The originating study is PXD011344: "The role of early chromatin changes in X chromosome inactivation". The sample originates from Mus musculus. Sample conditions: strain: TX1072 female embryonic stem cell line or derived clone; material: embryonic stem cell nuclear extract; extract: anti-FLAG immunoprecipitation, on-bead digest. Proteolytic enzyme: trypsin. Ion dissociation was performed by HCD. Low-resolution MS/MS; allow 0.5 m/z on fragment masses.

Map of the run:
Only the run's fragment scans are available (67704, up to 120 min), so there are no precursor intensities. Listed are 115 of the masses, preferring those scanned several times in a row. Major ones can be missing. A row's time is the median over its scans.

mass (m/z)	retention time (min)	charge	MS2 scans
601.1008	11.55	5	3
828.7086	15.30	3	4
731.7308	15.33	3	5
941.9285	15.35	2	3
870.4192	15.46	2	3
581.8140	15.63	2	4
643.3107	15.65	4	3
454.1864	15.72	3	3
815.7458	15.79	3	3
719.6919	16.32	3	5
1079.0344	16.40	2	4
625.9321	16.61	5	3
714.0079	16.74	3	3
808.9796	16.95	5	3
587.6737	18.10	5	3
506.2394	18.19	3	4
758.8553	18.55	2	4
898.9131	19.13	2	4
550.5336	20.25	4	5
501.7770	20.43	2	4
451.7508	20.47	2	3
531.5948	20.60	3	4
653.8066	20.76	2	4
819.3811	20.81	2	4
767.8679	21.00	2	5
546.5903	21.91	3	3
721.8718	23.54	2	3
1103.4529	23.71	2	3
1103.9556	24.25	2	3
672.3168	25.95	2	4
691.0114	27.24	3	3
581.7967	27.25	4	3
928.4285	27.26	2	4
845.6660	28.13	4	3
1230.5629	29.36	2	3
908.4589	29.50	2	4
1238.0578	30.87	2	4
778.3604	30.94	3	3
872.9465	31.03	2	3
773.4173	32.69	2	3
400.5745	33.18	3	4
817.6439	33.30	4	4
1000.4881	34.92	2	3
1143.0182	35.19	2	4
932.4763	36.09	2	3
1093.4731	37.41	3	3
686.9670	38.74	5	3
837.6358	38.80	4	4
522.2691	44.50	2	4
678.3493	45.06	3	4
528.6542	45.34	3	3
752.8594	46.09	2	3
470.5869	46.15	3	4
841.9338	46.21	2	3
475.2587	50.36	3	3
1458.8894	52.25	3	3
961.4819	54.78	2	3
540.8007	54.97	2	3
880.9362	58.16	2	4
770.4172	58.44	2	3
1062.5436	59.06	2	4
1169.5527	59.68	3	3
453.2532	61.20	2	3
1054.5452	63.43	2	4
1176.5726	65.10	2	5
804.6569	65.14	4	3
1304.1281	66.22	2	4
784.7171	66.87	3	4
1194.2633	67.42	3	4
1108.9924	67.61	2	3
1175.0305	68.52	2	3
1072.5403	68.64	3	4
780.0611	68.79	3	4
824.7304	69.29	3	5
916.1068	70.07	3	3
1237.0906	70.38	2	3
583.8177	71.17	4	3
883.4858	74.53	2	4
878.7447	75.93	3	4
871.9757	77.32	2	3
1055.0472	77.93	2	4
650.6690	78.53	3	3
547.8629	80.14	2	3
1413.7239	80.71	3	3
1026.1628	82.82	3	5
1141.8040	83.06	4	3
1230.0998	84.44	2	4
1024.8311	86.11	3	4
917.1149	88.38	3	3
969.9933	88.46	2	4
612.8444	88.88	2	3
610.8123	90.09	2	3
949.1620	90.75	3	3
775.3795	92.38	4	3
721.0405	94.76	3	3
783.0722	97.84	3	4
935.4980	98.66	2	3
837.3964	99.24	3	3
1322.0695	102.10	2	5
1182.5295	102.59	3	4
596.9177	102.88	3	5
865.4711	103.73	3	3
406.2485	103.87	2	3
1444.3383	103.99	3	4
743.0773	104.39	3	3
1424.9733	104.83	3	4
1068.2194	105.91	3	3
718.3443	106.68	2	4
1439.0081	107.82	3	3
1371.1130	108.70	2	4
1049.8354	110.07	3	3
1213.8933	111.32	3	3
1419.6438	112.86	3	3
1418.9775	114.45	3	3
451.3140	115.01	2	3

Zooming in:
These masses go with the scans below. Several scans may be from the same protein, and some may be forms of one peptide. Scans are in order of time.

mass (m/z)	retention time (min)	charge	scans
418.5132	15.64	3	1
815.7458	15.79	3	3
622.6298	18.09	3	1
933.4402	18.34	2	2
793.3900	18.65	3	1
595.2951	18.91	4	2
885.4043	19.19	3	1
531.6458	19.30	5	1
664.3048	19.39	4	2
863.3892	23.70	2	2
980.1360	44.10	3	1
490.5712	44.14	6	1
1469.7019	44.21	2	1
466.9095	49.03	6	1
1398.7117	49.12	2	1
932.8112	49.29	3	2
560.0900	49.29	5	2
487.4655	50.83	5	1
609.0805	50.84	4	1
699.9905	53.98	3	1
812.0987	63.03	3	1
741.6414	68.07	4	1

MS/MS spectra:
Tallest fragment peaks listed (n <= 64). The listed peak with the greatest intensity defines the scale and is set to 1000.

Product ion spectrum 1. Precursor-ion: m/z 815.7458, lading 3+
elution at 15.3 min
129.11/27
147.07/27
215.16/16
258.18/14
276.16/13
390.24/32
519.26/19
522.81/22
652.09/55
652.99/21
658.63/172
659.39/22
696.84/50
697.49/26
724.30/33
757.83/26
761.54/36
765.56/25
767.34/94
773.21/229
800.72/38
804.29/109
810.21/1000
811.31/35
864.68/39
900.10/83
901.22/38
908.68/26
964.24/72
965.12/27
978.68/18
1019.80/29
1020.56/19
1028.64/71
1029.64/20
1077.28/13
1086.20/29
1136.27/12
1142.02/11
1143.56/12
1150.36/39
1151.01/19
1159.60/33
First choice: ELDDTRASREEILAQAKENEK
Estimated confidence: 0.90
Annotation: y1 = 147.07, y2 = 276.16, y3 = 390.24, y4 = 519.26, y10 = 1143.56, y17(3+) = 658.63, y18(3+) = 696.84, b9(2+) = 522.81, b11(2+) = 652.09, b14(2+) = 800.72, b15(2+) = 864.68, b16(2+) = 900.10, b17(2+) = 964.24, b18(2+) = 1028.64, y1-H2O = 129.11, b20(3+) or y20-NH3(3+) = 767.34, y20(3+) or a7 = 773.21

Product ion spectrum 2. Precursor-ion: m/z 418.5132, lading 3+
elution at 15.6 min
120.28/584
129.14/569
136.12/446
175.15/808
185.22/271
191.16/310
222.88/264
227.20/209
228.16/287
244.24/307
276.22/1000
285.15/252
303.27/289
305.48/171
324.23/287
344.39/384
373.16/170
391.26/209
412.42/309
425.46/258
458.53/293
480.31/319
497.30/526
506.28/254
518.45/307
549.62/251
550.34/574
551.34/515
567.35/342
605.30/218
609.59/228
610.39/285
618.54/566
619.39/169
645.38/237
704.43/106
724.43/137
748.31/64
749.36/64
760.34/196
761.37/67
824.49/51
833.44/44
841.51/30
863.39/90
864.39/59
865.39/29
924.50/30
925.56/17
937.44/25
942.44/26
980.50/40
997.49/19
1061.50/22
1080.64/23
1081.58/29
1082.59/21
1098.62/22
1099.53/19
First choice: DCMRELDDTR
Estimated confidence: 0.99
Annotation: y1 = 175.15, y2 = 276.22, y3 = 391.26, y8(2+) = 518.45, b7 = 863.39, y3-H2O = 373.16, b9-H2O = 1061.50, a2 = 191.16, y4 or b4 = 506.28, b7 iso1 = 864.39

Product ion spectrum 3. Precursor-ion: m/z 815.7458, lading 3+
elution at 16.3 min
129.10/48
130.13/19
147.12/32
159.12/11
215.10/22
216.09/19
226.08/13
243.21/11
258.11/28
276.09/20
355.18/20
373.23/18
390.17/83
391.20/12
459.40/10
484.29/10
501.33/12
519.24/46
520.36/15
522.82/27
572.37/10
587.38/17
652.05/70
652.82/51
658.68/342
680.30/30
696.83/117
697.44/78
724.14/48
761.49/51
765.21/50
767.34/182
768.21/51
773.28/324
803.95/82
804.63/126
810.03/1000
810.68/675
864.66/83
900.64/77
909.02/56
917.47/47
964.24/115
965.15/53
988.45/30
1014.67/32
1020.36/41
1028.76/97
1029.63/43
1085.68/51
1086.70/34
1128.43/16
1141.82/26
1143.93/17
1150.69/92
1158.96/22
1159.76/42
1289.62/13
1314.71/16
The same precursor as scan 1. Recurring here: scan 1's b15(2+), b17(2+), b18(2+), y1, y3, y4, y17(3+) and y18(3+).
First choice: ELDDTRASREEILAQAKENEK
Estimated confidence: 0.99
Annotation: y1 = 147.12, y3 = 390.17, y4 = 519.24, y8 = 917.47, y17(3+) = 658.68, y18(3+) = 696.83, y20(2+) = 1158.96, b9(2+) = 522.82, b11(2+) = 652.05, b13(2+) = 765.21, b15(2+) = 864.66, b17(2+) = 964.24, b18(2+) = 1028.76, b19(2+) = 1085.68, y1-H2O = 129.10, y2-H2O = 258.11, a2 = 215.10, b20(3+) or y20-NH3(3+) = 767.34, p-H2O(3+) = 810.03, y3 iso1 = 391.20, y4 iso1 = 520.36

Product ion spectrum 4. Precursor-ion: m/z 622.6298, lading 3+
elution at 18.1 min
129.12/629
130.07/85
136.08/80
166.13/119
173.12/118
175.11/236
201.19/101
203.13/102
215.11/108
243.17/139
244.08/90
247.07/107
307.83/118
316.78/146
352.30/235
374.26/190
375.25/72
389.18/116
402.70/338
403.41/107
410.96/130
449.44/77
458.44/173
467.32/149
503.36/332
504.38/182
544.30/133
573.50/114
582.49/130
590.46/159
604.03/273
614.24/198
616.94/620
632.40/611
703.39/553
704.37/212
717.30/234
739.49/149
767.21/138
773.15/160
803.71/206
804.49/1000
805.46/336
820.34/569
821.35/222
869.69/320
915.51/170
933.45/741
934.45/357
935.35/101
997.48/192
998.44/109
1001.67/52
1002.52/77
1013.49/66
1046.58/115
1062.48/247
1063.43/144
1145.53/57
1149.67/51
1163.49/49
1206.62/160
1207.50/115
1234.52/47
First choice: KMEDGVGCLETAEEAKR
Estimated confidence: 0.99
Annotation: y1 = 175.11, y3 = 374.26, y4 = 503.36, y5 = 632.40, y5(2+) = 316.78, y6 = 703.39, y6(2+) = 352.30, y7 = 804.49, y9 = 1046.58, y10 = 1149.67, y11 = 1206.62, y11(2+) = 604.03, y14(2+) = 739.49, y16(2+) = 869.69, b3 = 389.18, b7 = 717.30, b8 = 820.34, b8(2+) = 410.96, b10 = 1062.48, b11 = 1163.49, b11(2+) = 582.49, b12 = 1234.52, b2-NH3 = 243.17, b5-NH3 = 544.30, b11-H2O = 1145.53, b11-H2O(2+) = 573.50, b9-H2O(2+) or y8-H2O(2+) = 458.44, y8(2+) or b9(2+) = 467.32, y8-H2O or b9-H2O = 915.51, y8 or b9 = 933.45, p-H2O(3+) = 616.94, y6 iso1 = 704.37, y7 iso1 = 805.46, b8 iso1 = 821.35, b10 iso1 = 1063.43, y11 iso1 = 1207.50

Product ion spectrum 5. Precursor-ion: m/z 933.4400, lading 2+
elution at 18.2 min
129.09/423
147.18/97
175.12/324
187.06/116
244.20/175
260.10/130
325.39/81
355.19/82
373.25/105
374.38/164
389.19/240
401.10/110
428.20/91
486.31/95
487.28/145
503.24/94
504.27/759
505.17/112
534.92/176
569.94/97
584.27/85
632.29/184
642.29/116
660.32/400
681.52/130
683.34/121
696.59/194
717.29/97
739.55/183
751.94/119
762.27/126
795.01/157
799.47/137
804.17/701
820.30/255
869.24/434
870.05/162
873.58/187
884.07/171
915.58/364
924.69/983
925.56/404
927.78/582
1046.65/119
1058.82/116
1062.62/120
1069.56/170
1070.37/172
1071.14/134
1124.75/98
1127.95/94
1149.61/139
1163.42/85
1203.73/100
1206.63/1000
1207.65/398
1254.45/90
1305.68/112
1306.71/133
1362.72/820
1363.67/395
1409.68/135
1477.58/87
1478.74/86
Same neutral mass as scan 4, in a different charge state and at about the same time. Recurring here: scan 4's y1, y3, y4, y9, y10, y11, y14(2+) and y16(2+).
First choice: KMEDGVGCLETAEEAKR
Estimated confidence: 0.99
Annotation: y1 = 175.12, y3 = 374.38, y4 = 503.24, y9 = 1046.65, y10 = 1149.61, y11 = 1206.63, y12 = 1305.68, y13 = 1362.72, y14 = 1477.58, y14(2+) = 739.55, y15(2+) = 804.17, y16(2+) = 869.24, b2 = 260.10, b3 = 389.19, b4 = 504.27, b6 = 660.32, b7 = 717.29, b8 = 820.30, b10 = 1062.62, b11 = 1163.42, y15-H2O(2+) = 795.01, b4-NH3 = 487.28, b6-H2O = 642.29, y4-NH3 or b4-H2O = 486.31, y5 or a6 = 632.29, p-H2O(2+) = 924.69, b4 iso1 = 505.17, y11 iso1 = 1207.65, y14 iso1 = 1478.74

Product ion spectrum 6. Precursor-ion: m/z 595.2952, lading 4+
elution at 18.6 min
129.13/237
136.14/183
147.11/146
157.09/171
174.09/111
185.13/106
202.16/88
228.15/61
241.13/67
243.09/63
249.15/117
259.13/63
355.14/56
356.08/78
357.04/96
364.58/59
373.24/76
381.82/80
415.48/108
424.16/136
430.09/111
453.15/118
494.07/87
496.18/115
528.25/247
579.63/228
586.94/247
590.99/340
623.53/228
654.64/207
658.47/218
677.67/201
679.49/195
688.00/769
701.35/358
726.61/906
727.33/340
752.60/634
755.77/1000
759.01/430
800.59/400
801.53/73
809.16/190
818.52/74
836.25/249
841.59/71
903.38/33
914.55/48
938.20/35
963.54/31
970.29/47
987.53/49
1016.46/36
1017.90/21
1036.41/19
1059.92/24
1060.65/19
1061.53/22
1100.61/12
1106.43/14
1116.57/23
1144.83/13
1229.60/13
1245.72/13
First choice: NSFREQLEEEEEAKRNLEK
Estimated confidence: 0.99
Annotation: y1 = 147.11, y7(2+) = 430.09, y10 = 1245.72, y10(2+) = 623.53, y11(2+) = 688.00, y12(2+) = 752.60, y13(2+) = 809.16, y16(3+) = 677.67, y17(3+) = 726.61, y18(3+) = 755.77, b2 = 202.16, b6(2+) = 381.82, y1-H2O = 129.13, y2-NH3 = 259.13, y7-NH3 = 841.59, b2-NH3 = 185.13, a2 = 174.09, p-H2O(4+) = 590.99

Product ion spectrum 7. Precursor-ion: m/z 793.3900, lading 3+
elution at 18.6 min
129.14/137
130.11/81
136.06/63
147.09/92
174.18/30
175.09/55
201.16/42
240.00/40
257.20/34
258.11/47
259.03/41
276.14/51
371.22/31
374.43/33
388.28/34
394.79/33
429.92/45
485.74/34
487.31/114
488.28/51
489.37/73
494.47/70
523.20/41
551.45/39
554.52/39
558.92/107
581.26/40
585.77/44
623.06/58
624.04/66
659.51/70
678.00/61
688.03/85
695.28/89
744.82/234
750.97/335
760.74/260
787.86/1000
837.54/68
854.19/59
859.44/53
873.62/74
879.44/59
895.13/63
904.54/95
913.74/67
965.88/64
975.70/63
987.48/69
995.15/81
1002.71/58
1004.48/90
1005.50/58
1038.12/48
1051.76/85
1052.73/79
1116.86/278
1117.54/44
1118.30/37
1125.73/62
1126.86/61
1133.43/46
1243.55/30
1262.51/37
First choice: NSFREQLEEEEEAKRNLEK
Estimated confidence: 0.99
Annotation: y1 = 147.09, y2 = 276.14, y5 = 659.51, y11(2+) = 688.03, b8 = 1004.48, b9 = 1133.43, b10 = 1262.51, b12(2+) = 760.74, b18(3+) = 744.82, y1-H2O = 129.14, y2-H2O = 258.11, y3-H2O = 371.22, b4-H2O = 487.31, a2 = 174.18, b18(2+) or y9 = 1116.86, b8 iso1 = 1005.50

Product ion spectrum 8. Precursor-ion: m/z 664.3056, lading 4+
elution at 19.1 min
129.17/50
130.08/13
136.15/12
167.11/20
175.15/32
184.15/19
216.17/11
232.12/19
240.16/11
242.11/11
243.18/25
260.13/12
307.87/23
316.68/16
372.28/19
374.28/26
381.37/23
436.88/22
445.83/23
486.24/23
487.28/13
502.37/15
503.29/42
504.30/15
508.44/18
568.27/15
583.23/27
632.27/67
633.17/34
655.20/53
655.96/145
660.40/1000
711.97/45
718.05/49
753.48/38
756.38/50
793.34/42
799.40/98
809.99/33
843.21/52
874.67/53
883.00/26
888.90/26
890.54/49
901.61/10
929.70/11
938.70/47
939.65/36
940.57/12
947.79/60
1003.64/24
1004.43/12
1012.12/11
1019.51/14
First choice: QMEDEKNSFREQLEEEEEAKR
Estimated confidence: 0.99
Annotation: y1 = 175.15, y3 = 374.28, y4 = 503.29, y7(2+) = 445.83, y19(3+) = 799.40, b14(2+) = 883.00

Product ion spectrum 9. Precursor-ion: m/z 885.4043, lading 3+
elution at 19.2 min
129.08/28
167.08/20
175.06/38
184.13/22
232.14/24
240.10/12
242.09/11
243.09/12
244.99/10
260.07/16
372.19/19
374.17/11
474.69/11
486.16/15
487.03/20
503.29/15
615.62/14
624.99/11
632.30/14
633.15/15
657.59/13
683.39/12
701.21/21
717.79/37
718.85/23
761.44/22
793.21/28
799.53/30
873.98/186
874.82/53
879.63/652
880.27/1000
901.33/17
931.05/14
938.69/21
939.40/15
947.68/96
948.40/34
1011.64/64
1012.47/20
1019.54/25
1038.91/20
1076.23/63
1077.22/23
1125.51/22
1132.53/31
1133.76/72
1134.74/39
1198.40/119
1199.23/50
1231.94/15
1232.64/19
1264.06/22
First choice: QMEDEKNSFREQLEEEEEAKR
Estimated confidence: 0.99
Annotation: y1 = 175.06, y8 = 1019.54, y9 = 1132.53, y16(2+) = 1011.64, y17(2+) = 1076.23, y17(3+) = 717.79, y18(2+) = 1133.76, y19(2+) = 1198.40, b14-H2O(2+) = 873.98, a2 = 232.14, y15(2+) or b15(2+) = 947.68, p-H2O(3+) = 879.63

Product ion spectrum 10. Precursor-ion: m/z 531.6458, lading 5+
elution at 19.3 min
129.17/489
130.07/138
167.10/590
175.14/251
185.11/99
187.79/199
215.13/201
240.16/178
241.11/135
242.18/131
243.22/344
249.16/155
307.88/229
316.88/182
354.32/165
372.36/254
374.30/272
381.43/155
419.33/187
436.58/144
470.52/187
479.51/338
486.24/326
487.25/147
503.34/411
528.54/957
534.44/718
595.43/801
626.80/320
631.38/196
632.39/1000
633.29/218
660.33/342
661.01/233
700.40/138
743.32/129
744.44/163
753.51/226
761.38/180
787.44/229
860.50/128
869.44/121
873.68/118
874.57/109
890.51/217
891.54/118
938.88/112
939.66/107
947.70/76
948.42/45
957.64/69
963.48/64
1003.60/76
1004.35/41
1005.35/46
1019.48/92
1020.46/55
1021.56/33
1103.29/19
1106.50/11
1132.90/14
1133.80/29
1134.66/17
The same neutral mass as scan 8, at another charge and at about the same time. Recurring here: that scan's y1, y3 and y4.
First choice: QMEDEKNSFREQLEEEEEAKR
Estimated confidence: 0.99
Annotation: y1 = 175.14, y3 = 374.30, y3(2+) = 187.79, y4 = 503.34, y5 = 632.39, y5(2+) = 316.88, y7 = 890.51, y8 = 1019.48, y18(2+) = 1133.80, y6-NH3 = 744.44, b4-H2O = 486.24, b6(2+) or y6(2+) = 381.43, b6-H2O or y6-H2O = 743.32, y6 or b6 = 761.38, y7 iso1 = 891.54, y8 iso1 = 1020.46

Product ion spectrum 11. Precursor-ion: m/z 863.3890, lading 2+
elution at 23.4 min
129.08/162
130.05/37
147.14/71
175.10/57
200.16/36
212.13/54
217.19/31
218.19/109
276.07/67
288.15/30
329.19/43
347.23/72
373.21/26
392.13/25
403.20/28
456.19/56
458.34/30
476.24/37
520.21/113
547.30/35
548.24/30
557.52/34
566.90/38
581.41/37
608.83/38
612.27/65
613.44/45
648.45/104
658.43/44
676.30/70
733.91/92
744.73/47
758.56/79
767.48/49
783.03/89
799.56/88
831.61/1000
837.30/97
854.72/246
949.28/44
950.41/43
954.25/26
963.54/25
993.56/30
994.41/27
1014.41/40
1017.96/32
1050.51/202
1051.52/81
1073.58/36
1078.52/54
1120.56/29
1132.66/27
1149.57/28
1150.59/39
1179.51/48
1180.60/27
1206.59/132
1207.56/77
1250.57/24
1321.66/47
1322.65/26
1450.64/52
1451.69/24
First choice: KM(+15.99)EDGVGCLETAEEAK
Estimated confidence: 0.99
Annotation: y1 = 147.14, y2 = 218.19, y3 = 347.23, y4 = 476.24, y5 = 547.30, y6 = 648.45, y9 = 993.56, y10 = 1050.51, y11 = 1149.57, y12 = 1206.59, y13 = 1321.66, y14 = 1450.64, y15(2+) = 799.56, b2 = 276.07, b4 = 520.21, b6 = 676.30, b10 = 1078.52, b11 = 1179.51, b12 = 1250.57, y1-H2O = 129.08, y2-H2O = 200.16, y3-H2O = 329.19, y4-H2O = 458.34, b6-H2O = 658.43, p-H2O(2+) = 854.72, y10 iso1 = 1051.52, b11 iso1 = 1180.60, y12 iso1 = 1207.56, y13 iso1 = 1322.65, y14 iso1 = 1451.69

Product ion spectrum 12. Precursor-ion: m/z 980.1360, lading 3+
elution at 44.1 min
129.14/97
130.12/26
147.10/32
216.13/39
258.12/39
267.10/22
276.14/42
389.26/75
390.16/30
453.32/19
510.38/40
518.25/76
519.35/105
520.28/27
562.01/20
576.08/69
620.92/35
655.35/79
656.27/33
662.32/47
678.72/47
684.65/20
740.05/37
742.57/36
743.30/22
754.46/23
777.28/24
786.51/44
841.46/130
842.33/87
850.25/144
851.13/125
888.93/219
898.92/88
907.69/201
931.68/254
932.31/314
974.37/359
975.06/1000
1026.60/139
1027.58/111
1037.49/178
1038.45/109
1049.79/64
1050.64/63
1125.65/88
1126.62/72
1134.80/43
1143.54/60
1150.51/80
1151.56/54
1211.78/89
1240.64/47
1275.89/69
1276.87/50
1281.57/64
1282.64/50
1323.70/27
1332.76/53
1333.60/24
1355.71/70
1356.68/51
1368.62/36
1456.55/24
First choice: QFRTEMEDLMSSKDDVGKSVHELEK
Estimated confidence: 0.99
Annotation: y1 = 147.10, y3 = 389.26, y4 = 518.25, y5 = 655.35, y6 = 754.46, y7 = 841.46, y9 = 1026.60, y10 = 1125.65, y11 = 1240.64, y11(2+) = 620.92, y12 = 1355.71, y13(2+) = 742.57, b5 = 662.32, b8 = 1037.49, b8(2+) = 519.35, b9 = 1150.51, b10 = 1281.57, b11 = 1368.62, b14(2+) = 850.25, b15(2+) = 907.69, y1-H2O = 129.14, b24(3+) or y24-H2O(3+) = 931.68, p-H2O(3+) = 974.37, y5 iso1 = 656.27, y7 iso1 = 842.33, y9 iso1 = 1027.58, b8 iso1 = 1038.45, y10 iso1 = 1126.62, b9 iso1 = 1151.56, b10 iso1 = 1282.64, y12 iso1 = 1356.68

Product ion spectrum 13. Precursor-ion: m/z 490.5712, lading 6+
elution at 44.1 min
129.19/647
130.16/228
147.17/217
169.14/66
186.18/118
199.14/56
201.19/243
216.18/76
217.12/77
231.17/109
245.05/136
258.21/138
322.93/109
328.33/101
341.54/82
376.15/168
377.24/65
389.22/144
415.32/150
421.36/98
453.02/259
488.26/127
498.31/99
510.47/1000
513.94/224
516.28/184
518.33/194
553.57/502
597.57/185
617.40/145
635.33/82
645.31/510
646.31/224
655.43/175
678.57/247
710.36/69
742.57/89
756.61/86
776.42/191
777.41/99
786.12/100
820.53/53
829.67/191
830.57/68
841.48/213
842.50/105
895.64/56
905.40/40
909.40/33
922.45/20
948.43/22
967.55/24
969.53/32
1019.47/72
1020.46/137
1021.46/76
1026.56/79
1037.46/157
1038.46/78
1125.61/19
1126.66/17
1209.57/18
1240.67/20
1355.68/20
Same neutral mass as scan 12, at another charge and at about the same time. Shared peaks include that scan's y4, y5, y7, y9, y10, y11, y12 and y13(2+).
First choice: QFRTEMEDLMSSKDDVGKSVHELEK
Estimated confidence: 0.99
Annotation: y1 = 147.17, y3 = 389.22, y4 = 518.33, y5 = 655.43, y5(2+) = 328.33, y7 = 841.48, y7(2+) = 421.36, y8 = 969.53, y9 = 1026.56, y9(2+) = 513.94, y10 = 1125.61, y11 = 1240.67, y12 = 1355.68, y12(2+) = 678.57, y13(2+) = 742.57, y14(2+) = 786.12, y15(2+) = 829.67, y15(3+) = 553.57, b3(2+) = 217.12, b7 = 922.45, b8 = 1037.46, y1-H2O = 129.19, y15-H2O(2+) = 820.53, b3-NH3 = 415.32, b4-NH3 = 516.28, b5-NH3 = 645.31, b6-NH3 = 776.42, b7-NH3 = 905.40, b8-H2O = 1019.47, b8-NH3 = 1020.46, b8-H2O(2+) = 510.47, b2-H2O or y2-H2O = 258.21, b5-NH3 iso1 = 646.31, b6-NH3 iso1 = 777.41, y7 iso1 = 842.50, b8-NH3 iso1 = 1021.46, b8 iso1 = 1038.46, y10 iso1 = 1126.66

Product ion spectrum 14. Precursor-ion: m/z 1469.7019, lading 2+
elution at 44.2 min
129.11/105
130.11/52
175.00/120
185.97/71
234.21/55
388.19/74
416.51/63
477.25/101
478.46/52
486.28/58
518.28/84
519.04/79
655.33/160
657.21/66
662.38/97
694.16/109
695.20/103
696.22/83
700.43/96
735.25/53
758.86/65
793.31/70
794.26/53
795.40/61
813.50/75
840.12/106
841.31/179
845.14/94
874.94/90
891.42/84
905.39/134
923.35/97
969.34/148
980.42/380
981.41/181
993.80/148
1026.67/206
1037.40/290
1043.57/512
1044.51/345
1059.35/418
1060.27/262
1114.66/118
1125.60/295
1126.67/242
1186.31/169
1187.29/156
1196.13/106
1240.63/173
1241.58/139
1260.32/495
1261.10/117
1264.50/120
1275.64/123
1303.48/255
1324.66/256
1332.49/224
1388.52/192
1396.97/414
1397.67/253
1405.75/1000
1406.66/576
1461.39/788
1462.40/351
The same neutral mass as scan 12, at another charge and at about the same time. Shared peaks include scan 12's b5, b8, y4, y5, y9, y10 and y11.
First choice: QFRTEMEDLMSSKDDVGKSVHELEK
Estimated confidence: 0.99
Annotation: y4 = 518.28, y5 = 655.33, y9 = 1026.67, y10 = 1125.60, y11 = 1240.63, y24(2+) = 1405.75, b5 = 662.38, b6 = 793.31, b8 = 1037.40, b22(2+) = 1275.64, y1-H2O = 129.11, b7-NH3 = 905.39, b10-NH3 = 1264.50, b24(2+) or y24-H2O(2+) = 1396.97, y10 iso1 = 1126.67, y11 iso1 = 1241.58

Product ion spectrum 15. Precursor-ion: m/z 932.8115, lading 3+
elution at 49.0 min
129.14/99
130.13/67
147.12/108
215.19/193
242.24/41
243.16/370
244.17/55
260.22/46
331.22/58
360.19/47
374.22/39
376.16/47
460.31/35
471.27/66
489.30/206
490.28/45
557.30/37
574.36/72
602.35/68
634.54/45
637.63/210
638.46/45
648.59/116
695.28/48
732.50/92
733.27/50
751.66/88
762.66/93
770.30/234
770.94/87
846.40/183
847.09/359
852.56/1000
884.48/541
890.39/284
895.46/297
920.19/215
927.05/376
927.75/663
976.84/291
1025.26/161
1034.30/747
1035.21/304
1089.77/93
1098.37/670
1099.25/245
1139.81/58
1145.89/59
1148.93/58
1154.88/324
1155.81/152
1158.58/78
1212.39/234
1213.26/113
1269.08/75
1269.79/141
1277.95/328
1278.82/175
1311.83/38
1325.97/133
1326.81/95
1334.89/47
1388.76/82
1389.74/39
First choice: LEMDLKDLEAHIDTANKNREEAIK
Estimated confidence: 0.99
Annotation: y1 = 147.12, y2 = 260.22, y3 = 331.22, y4 = 460.31, y11(2+) = 637.63, y12 = 1388.76, y13(2+) = 751.66, y16(2+) = 920.19, y17(2+) = 976.84, y18(2+) = 1034.30, y19(2+) = 1098.37, y19(3+) = 732.50, y20(2+) = 1154.88, y20(3+) = 770.30, y21(2+) = 1212.39, y22(2+) = 1277.95, y22(3+) = 852.56, y23(3+) = 895.46, b2 = 243.16, b3 = 374.22, b4 = 489.30, b5 = 602.35, b10 = 1158.58, b11(2+) = 648.59, b13(2+) = 762.66, b23(2+) = 1325.97, b23(3+) = 884.48, y1-H2O = 129.14, y2-H2O = 242.24, y18-H2O(2+) = 1025.26, b4-H2O = 471.27, a2 = 215.19, a5 = 574.36, p-H2O(3+) = 927.05, b4 iso1 = 490.28, y12 iso1 = 1389.74

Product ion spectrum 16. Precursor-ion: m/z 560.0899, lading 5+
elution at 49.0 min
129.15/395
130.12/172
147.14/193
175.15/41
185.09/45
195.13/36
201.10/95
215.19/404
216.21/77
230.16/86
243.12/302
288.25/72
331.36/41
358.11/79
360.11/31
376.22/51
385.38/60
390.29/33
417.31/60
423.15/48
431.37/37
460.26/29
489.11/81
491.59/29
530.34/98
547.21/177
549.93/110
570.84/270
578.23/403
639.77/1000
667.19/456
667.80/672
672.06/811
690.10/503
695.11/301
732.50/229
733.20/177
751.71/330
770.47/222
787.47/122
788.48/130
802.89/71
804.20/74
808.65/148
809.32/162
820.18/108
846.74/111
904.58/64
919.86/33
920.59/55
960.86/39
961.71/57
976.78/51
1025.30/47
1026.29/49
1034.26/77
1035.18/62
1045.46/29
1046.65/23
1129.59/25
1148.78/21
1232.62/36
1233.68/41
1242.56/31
Same neutral mass as scan 15, in a different charge state and at about the same time. Shared peaks include that scan's y1, y3, y4, y13(2+), y17(2+), y18(2+), y19(3+) and y20(3+).
First choice: LEMDLKDLEAHIDTANKNREEAIK
Estimated confidence: 0.99
Annotation: y1 = 147.14, y3 = 331.36, y4 = 460.26, y12(2+) = 695.11, y13(2+) = 751.71, y14(2+) = 820.18, y14(3+) = 547.21, y17(2+) = 976.78, y18(2+) = 1034.26, y18(3+) = 690.10, y19(3+) = 732.50, y20(3+) = 770.47, y21(3+) = 808.65, b2 = 243.12, b4 = 489.11, b21(2+) = 1233.68, y1-H2O = 129.15, a2 = 215.19, y15(3+) or b10-H2O(2+) = 570.84

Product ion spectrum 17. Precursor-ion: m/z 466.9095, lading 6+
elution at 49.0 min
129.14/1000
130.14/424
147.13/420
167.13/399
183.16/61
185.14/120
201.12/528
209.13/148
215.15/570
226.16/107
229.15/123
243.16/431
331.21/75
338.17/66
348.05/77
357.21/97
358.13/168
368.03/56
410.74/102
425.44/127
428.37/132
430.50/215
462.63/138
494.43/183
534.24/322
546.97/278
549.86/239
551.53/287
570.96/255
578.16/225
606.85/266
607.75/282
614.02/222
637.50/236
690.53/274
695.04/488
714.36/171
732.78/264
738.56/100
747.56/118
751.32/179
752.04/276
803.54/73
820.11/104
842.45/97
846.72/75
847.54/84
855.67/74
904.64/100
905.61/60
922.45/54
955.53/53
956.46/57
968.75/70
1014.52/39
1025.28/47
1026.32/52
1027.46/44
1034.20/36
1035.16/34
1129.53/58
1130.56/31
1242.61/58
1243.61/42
Same neutral mass as scan 16, in a different charge state and at about the same time. Shared peaks include that scan's y1, y3, y12(2+), y13(2+), y14(2+), y14(3+), y18(2+) and y19(3+).
First choice: LEMDLKDLEAHIDTANKNREEAIK
Estimated confidence: 0.99
Annotation: y1 = 147.13, y3 = 331.21, y7(2+) = 430.50, y8(2+) = 494.43, y9(2+) = 551.53, y11(2+) = 637.50, y12(2+) = 695.04, y13(2+) = 751.32, y14(2+) = 820.11, y14(3+) = 546.97, y15(2+) = 855.67, y16(3+) = 614.02, y18(2+) = 1034.20, y19(3+) = 732.78, b2 = 243.16, y1-H2O = 129.14, y7-NH3 = 842.45, a2 = 215.15, y15(3+) or b10-H2O(2+) = 570.96

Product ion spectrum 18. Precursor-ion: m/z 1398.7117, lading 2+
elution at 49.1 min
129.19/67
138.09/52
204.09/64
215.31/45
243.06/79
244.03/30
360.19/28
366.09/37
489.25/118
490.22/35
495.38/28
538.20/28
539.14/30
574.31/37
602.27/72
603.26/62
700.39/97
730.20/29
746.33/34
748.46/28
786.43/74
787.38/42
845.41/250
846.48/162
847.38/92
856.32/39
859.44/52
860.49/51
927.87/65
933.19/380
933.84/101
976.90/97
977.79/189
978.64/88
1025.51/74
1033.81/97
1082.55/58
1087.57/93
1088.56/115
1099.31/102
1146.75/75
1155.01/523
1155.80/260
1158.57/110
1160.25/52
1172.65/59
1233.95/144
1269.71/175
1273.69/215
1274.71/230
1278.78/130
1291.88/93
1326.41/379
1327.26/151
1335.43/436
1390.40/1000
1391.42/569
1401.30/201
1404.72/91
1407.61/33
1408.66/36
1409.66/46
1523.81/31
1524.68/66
Same neutral mass as scan 15, at another charge and at about the same time. Shared peaks include that scan's b2, b4, b5, b10, y17(2+) and y20(2+).
First choice: LEMDLKDLEAHIDTANKNREEAIK
Estimated confidence: 0.99
Annotation: y7 = 859.44, y10 = 1172.65, y11 = 1273.69, y17(2+) = 976.90, y20(2+) = 1155.01, b2 = 243.06, b4 = 489.25, b5 = 602.27, b6 = 730.20, b7 = 845.41, b9 = 1087.57, b10 = 1158.57, b12 = 1408.66, b13 = 1523.81, b21(2+) = 1233.95, y1-H2O = 129.19, b11-NH3 = 1278.78, a2 = 215.31, a5 = 574.31, b4 iso1 = 490.22, b7 iso1 = 846.48

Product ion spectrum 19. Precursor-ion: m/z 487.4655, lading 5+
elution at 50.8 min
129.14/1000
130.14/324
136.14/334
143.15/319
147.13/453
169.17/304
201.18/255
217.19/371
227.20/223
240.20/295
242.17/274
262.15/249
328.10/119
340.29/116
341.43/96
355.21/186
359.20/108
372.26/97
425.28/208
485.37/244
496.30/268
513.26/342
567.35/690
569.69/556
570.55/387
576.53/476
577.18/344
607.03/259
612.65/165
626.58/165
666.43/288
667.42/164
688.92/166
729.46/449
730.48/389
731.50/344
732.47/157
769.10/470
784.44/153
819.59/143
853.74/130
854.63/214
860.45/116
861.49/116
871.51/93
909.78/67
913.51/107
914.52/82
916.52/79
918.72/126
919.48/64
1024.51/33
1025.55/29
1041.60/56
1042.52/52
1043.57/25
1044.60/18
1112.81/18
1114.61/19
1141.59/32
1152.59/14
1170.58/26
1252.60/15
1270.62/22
First choice: LQKDLEGLSQRLEEKVAAYDK
Estimated confidence: 0.99
Annotation: y1 = 147.13, y2 = 262.15, y3 = 425.28, y4 = 496.30, y5 = 567.35, y6 = 666.43, y13(2+) = 769.10, y13(3+) = 513.26, y15(3+) = 569.69, y16(2+) = 918.72, y18(3+) = 688.92, b2 = 242.17, b4 = 485.37, b7 = 784.44, y1-H2O = 129.14, Y immonium = 136.14, y6 iso1 = 667.42

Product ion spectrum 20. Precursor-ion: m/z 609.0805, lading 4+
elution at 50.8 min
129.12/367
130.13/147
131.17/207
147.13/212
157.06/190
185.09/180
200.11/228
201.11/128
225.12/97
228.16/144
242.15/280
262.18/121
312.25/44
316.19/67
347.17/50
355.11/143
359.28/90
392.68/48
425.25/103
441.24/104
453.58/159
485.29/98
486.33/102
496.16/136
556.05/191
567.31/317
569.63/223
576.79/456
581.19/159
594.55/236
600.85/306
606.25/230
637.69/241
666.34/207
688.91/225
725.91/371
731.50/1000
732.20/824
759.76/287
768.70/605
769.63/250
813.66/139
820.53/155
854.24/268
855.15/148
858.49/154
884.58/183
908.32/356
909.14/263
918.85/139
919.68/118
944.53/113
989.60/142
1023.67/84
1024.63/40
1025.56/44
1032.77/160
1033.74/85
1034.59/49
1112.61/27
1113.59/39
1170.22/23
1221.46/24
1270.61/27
Same neutral mass as scan 19, at another charge and at about the same time. Recurring here: that scan's y2, y3, y4, y5, y6, y13(2+), y16(2+) and y18(3+).
First choice: LQKDLEGLSQRLEEKVAAYDK
Estimated confidence: 0.99
Annotation: y1 = 147.13, y2 = 262.18, y3 = 425.25, y4 = 496.16, y5 = 567.31, y6 = 666.34, y13(2+) = 768.70, y15(2+) = 854.24, y16(2+) = 918.85, y18(2+) = 1032.77, y18(3+) = 688.91, y19(3+) = 731.50, b2 = 242.15, b4 = 485.29, b7(2+) = 392.68, b10 = 1112.61, b14(2+) = 820.53, b15(2+) = 884.58, y1-H2O = 129.12, y18-H2O(2+) = 1023.67, b2-NH3 = 225.12

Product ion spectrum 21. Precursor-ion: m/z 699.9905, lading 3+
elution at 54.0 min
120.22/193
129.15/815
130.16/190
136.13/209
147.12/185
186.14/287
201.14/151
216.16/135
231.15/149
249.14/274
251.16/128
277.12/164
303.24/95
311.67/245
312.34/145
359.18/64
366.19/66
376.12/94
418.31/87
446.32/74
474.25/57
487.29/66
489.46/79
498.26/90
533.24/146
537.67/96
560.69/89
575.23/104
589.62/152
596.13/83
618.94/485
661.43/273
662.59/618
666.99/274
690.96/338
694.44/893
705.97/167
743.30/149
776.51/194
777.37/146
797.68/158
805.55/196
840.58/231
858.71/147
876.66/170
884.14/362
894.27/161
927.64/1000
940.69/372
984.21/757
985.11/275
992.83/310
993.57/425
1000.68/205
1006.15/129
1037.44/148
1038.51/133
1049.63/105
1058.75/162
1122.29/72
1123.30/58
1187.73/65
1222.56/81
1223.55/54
First choice: QFRTEMEDLMSS(-18.01)KDDVGK
Estimated confidence: 0.45
Alternatives: QFRTEMEDLMS(-18.01)SKDDVGK (confidence 0.35)
Too few site-determining ions to place the modification firmly.
Annotation for the first candidate: y1 = 147.12, y3 = 303.24, y4 = 418.31, y6 = 661.43, y7(2+) = 366.19, b5 = 662.59, b8 = 1037.44, y1-H2O = 129.15, y2-H2O = 186.14, y5 or b4 = 533.24, p-H2O(3+) = 694.44, F immonium = 120.22

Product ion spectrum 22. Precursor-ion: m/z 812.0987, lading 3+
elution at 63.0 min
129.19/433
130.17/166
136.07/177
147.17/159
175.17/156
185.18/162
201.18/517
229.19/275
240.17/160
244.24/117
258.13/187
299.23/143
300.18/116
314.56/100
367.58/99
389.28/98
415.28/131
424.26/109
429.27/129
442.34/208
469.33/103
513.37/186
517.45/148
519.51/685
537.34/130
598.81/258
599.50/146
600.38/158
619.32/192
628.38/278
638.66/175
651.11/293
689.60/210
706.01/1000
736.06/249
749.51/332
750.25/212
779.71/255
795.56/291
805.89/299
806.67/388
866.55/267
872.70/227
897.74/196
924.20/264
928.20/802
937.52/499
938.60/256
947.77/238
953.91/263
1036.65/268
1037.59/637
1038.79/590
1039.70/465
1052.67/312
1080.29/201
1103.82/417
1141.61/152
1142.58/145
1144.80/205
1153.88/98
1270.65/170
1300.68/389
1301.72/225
First choice: DLEGLSQRLEEKVAAYDKLEK
Estimated confidence: 0.99
Annotation: y1 = 147.17, y3 = 389.28, y4 = 517.45, y6 = 795.56, y7 = 866.55, y8 = 937.52, y9 = 1036.65, y19(2+) = 1103.82, b2 = 229.19, b4 = 415.28, b10 = 1141.61, b11 = 1270.65, b13(2+) = 749.51, b19(2+) = 1080.29, b20(2+) = 1144.80, y1-H2O = 129.19, a2 = 201.18, Y immonium = 136.07, y8 iso1 = 938.60

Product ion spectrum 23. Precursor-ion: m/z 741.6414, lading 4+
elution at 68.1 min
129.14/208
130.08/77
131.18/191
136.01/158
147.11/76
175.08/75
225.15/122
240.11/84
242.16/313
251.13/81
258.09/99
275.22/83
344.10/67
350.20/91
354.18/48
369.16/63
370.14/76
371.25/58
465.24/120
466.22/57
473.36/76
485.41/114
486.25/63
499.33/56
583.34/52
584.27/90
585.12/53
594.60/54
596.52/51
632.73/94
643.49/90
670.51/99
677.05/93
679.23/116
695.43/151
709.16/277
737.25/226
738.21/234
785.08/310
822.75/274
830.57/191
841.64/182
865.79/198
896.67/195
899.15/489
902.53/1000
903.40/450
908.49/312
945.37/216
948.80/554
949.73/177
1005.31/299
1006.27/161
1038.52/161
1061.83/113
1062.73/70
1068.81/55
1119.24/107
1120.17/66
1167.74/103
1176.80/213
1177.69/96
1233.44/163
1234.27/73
First choice: LQQELDDLLVDLDHQRQSVSNLEKK
Estimated confidence: 0.99
Annotation: y1 = 147.11, y2 = 275.22, y12(3+) = 485.41, y13(2+) = 785.08, y14(2+) = 841.64, y15(2+) = 899.15, y16(2+) = 948.80, y17(2+) = 1005.31, y17(3+) = 670.51, y18(2+) = 1061.83, y19(2+) = 1119.24, y20(2+) = 1176.80, y21(2+) = 1233.44, y21(3+) = 822.75, y22(3+) = 865.79, y23(3+) = 908.49, b2 = 242.16, b3 = 370.14, y1-H2O = 129.14, y2-NH3 = 258.09, b2-NH3 = 225.15, a5 or b10(2+) = 584.27, p-H2O(4+) = 737.25

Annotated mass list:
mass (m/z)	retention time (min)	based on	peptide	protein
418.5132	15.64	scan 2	DCMRELDDTR	Myh9
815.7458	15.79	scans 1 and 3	ELDDTRASREEILAQAKENEK	Myh9
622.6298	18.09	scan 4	KMEDGVGCLETAEEAKR	Myh9
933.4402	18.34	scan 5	KMEDGVGCLETAEEAKR	Myh9
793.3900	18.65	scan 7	NSFREQLEEEEEAKRNLEK	Myh9
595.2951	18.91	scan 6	NSFREQLEEEEEAKRNLEK	Myh9
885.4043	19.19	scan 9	QMEDEKNSFREQLEEEEEAKR	Myh9
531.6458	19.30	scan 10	QMEDEKNSFREQLEEEEEAKR	Myh9
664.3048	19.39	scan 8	QMEDEKNSFREQLEEEEEAKR	Myh9
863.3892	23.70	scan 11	KM(+15.99)EDGVGCLETAEEAK	Myh9
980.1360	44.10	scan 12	QFRTEMEDLMSSKDDVGKSVHELEK	Myh9
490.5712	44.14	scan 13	QFRTEMEDLMSSKDDVGKSVHELEK	Myh9
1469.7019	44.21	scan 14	QFRTEMEDLMSSKDDVGKSVHELEK	Myh9
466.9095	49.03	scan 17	LEMDLKDLEAHIDTANKNREEAIK	Myh9
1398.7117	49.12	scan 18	LEMDLKDLEAHIDTANKNREEAIK	Myh9
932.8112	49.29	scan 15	LEMDLKDLEAHIDTANKNREEAIK	Myh9
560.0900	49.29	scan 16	LEMDLKDLEAHIDTANKNREEAIK	Myh9
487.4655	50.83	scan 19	LQKDLEGLSQRLEEKVAAYDK	Myh9
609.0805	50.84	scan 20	LQKDLEGLSQRLEEKVAAYDK	Myh9
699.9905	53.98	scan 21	QFRTEMEDLMSS(-18.01)KDDVGK (only a guess)	Myh9, if the peptide is right
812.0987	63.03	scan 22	DLEGLSQRLEEKVAAYDKLEK	Myh9
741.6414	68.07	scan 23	LQQELDDLLVDLDHQRQSVSNLEKK	Myh9

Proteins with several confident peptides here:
- Scans 1, 2, 3, 4, 5, 6, 7, 8, 9, 10, 11, 12, 13, 14, 15, 16, 17, 18, 19, 20, 22 and 23: 11 peptides of Myosin-9 (Myh9, Q8VDD5). These scans cover residues 1333-1357, 1372-1388, 1390-1413, 1418-1442, 1501-1525, 1615-1638 and 1649-1673 of its 1960 residues. Scan 21 may belong here too.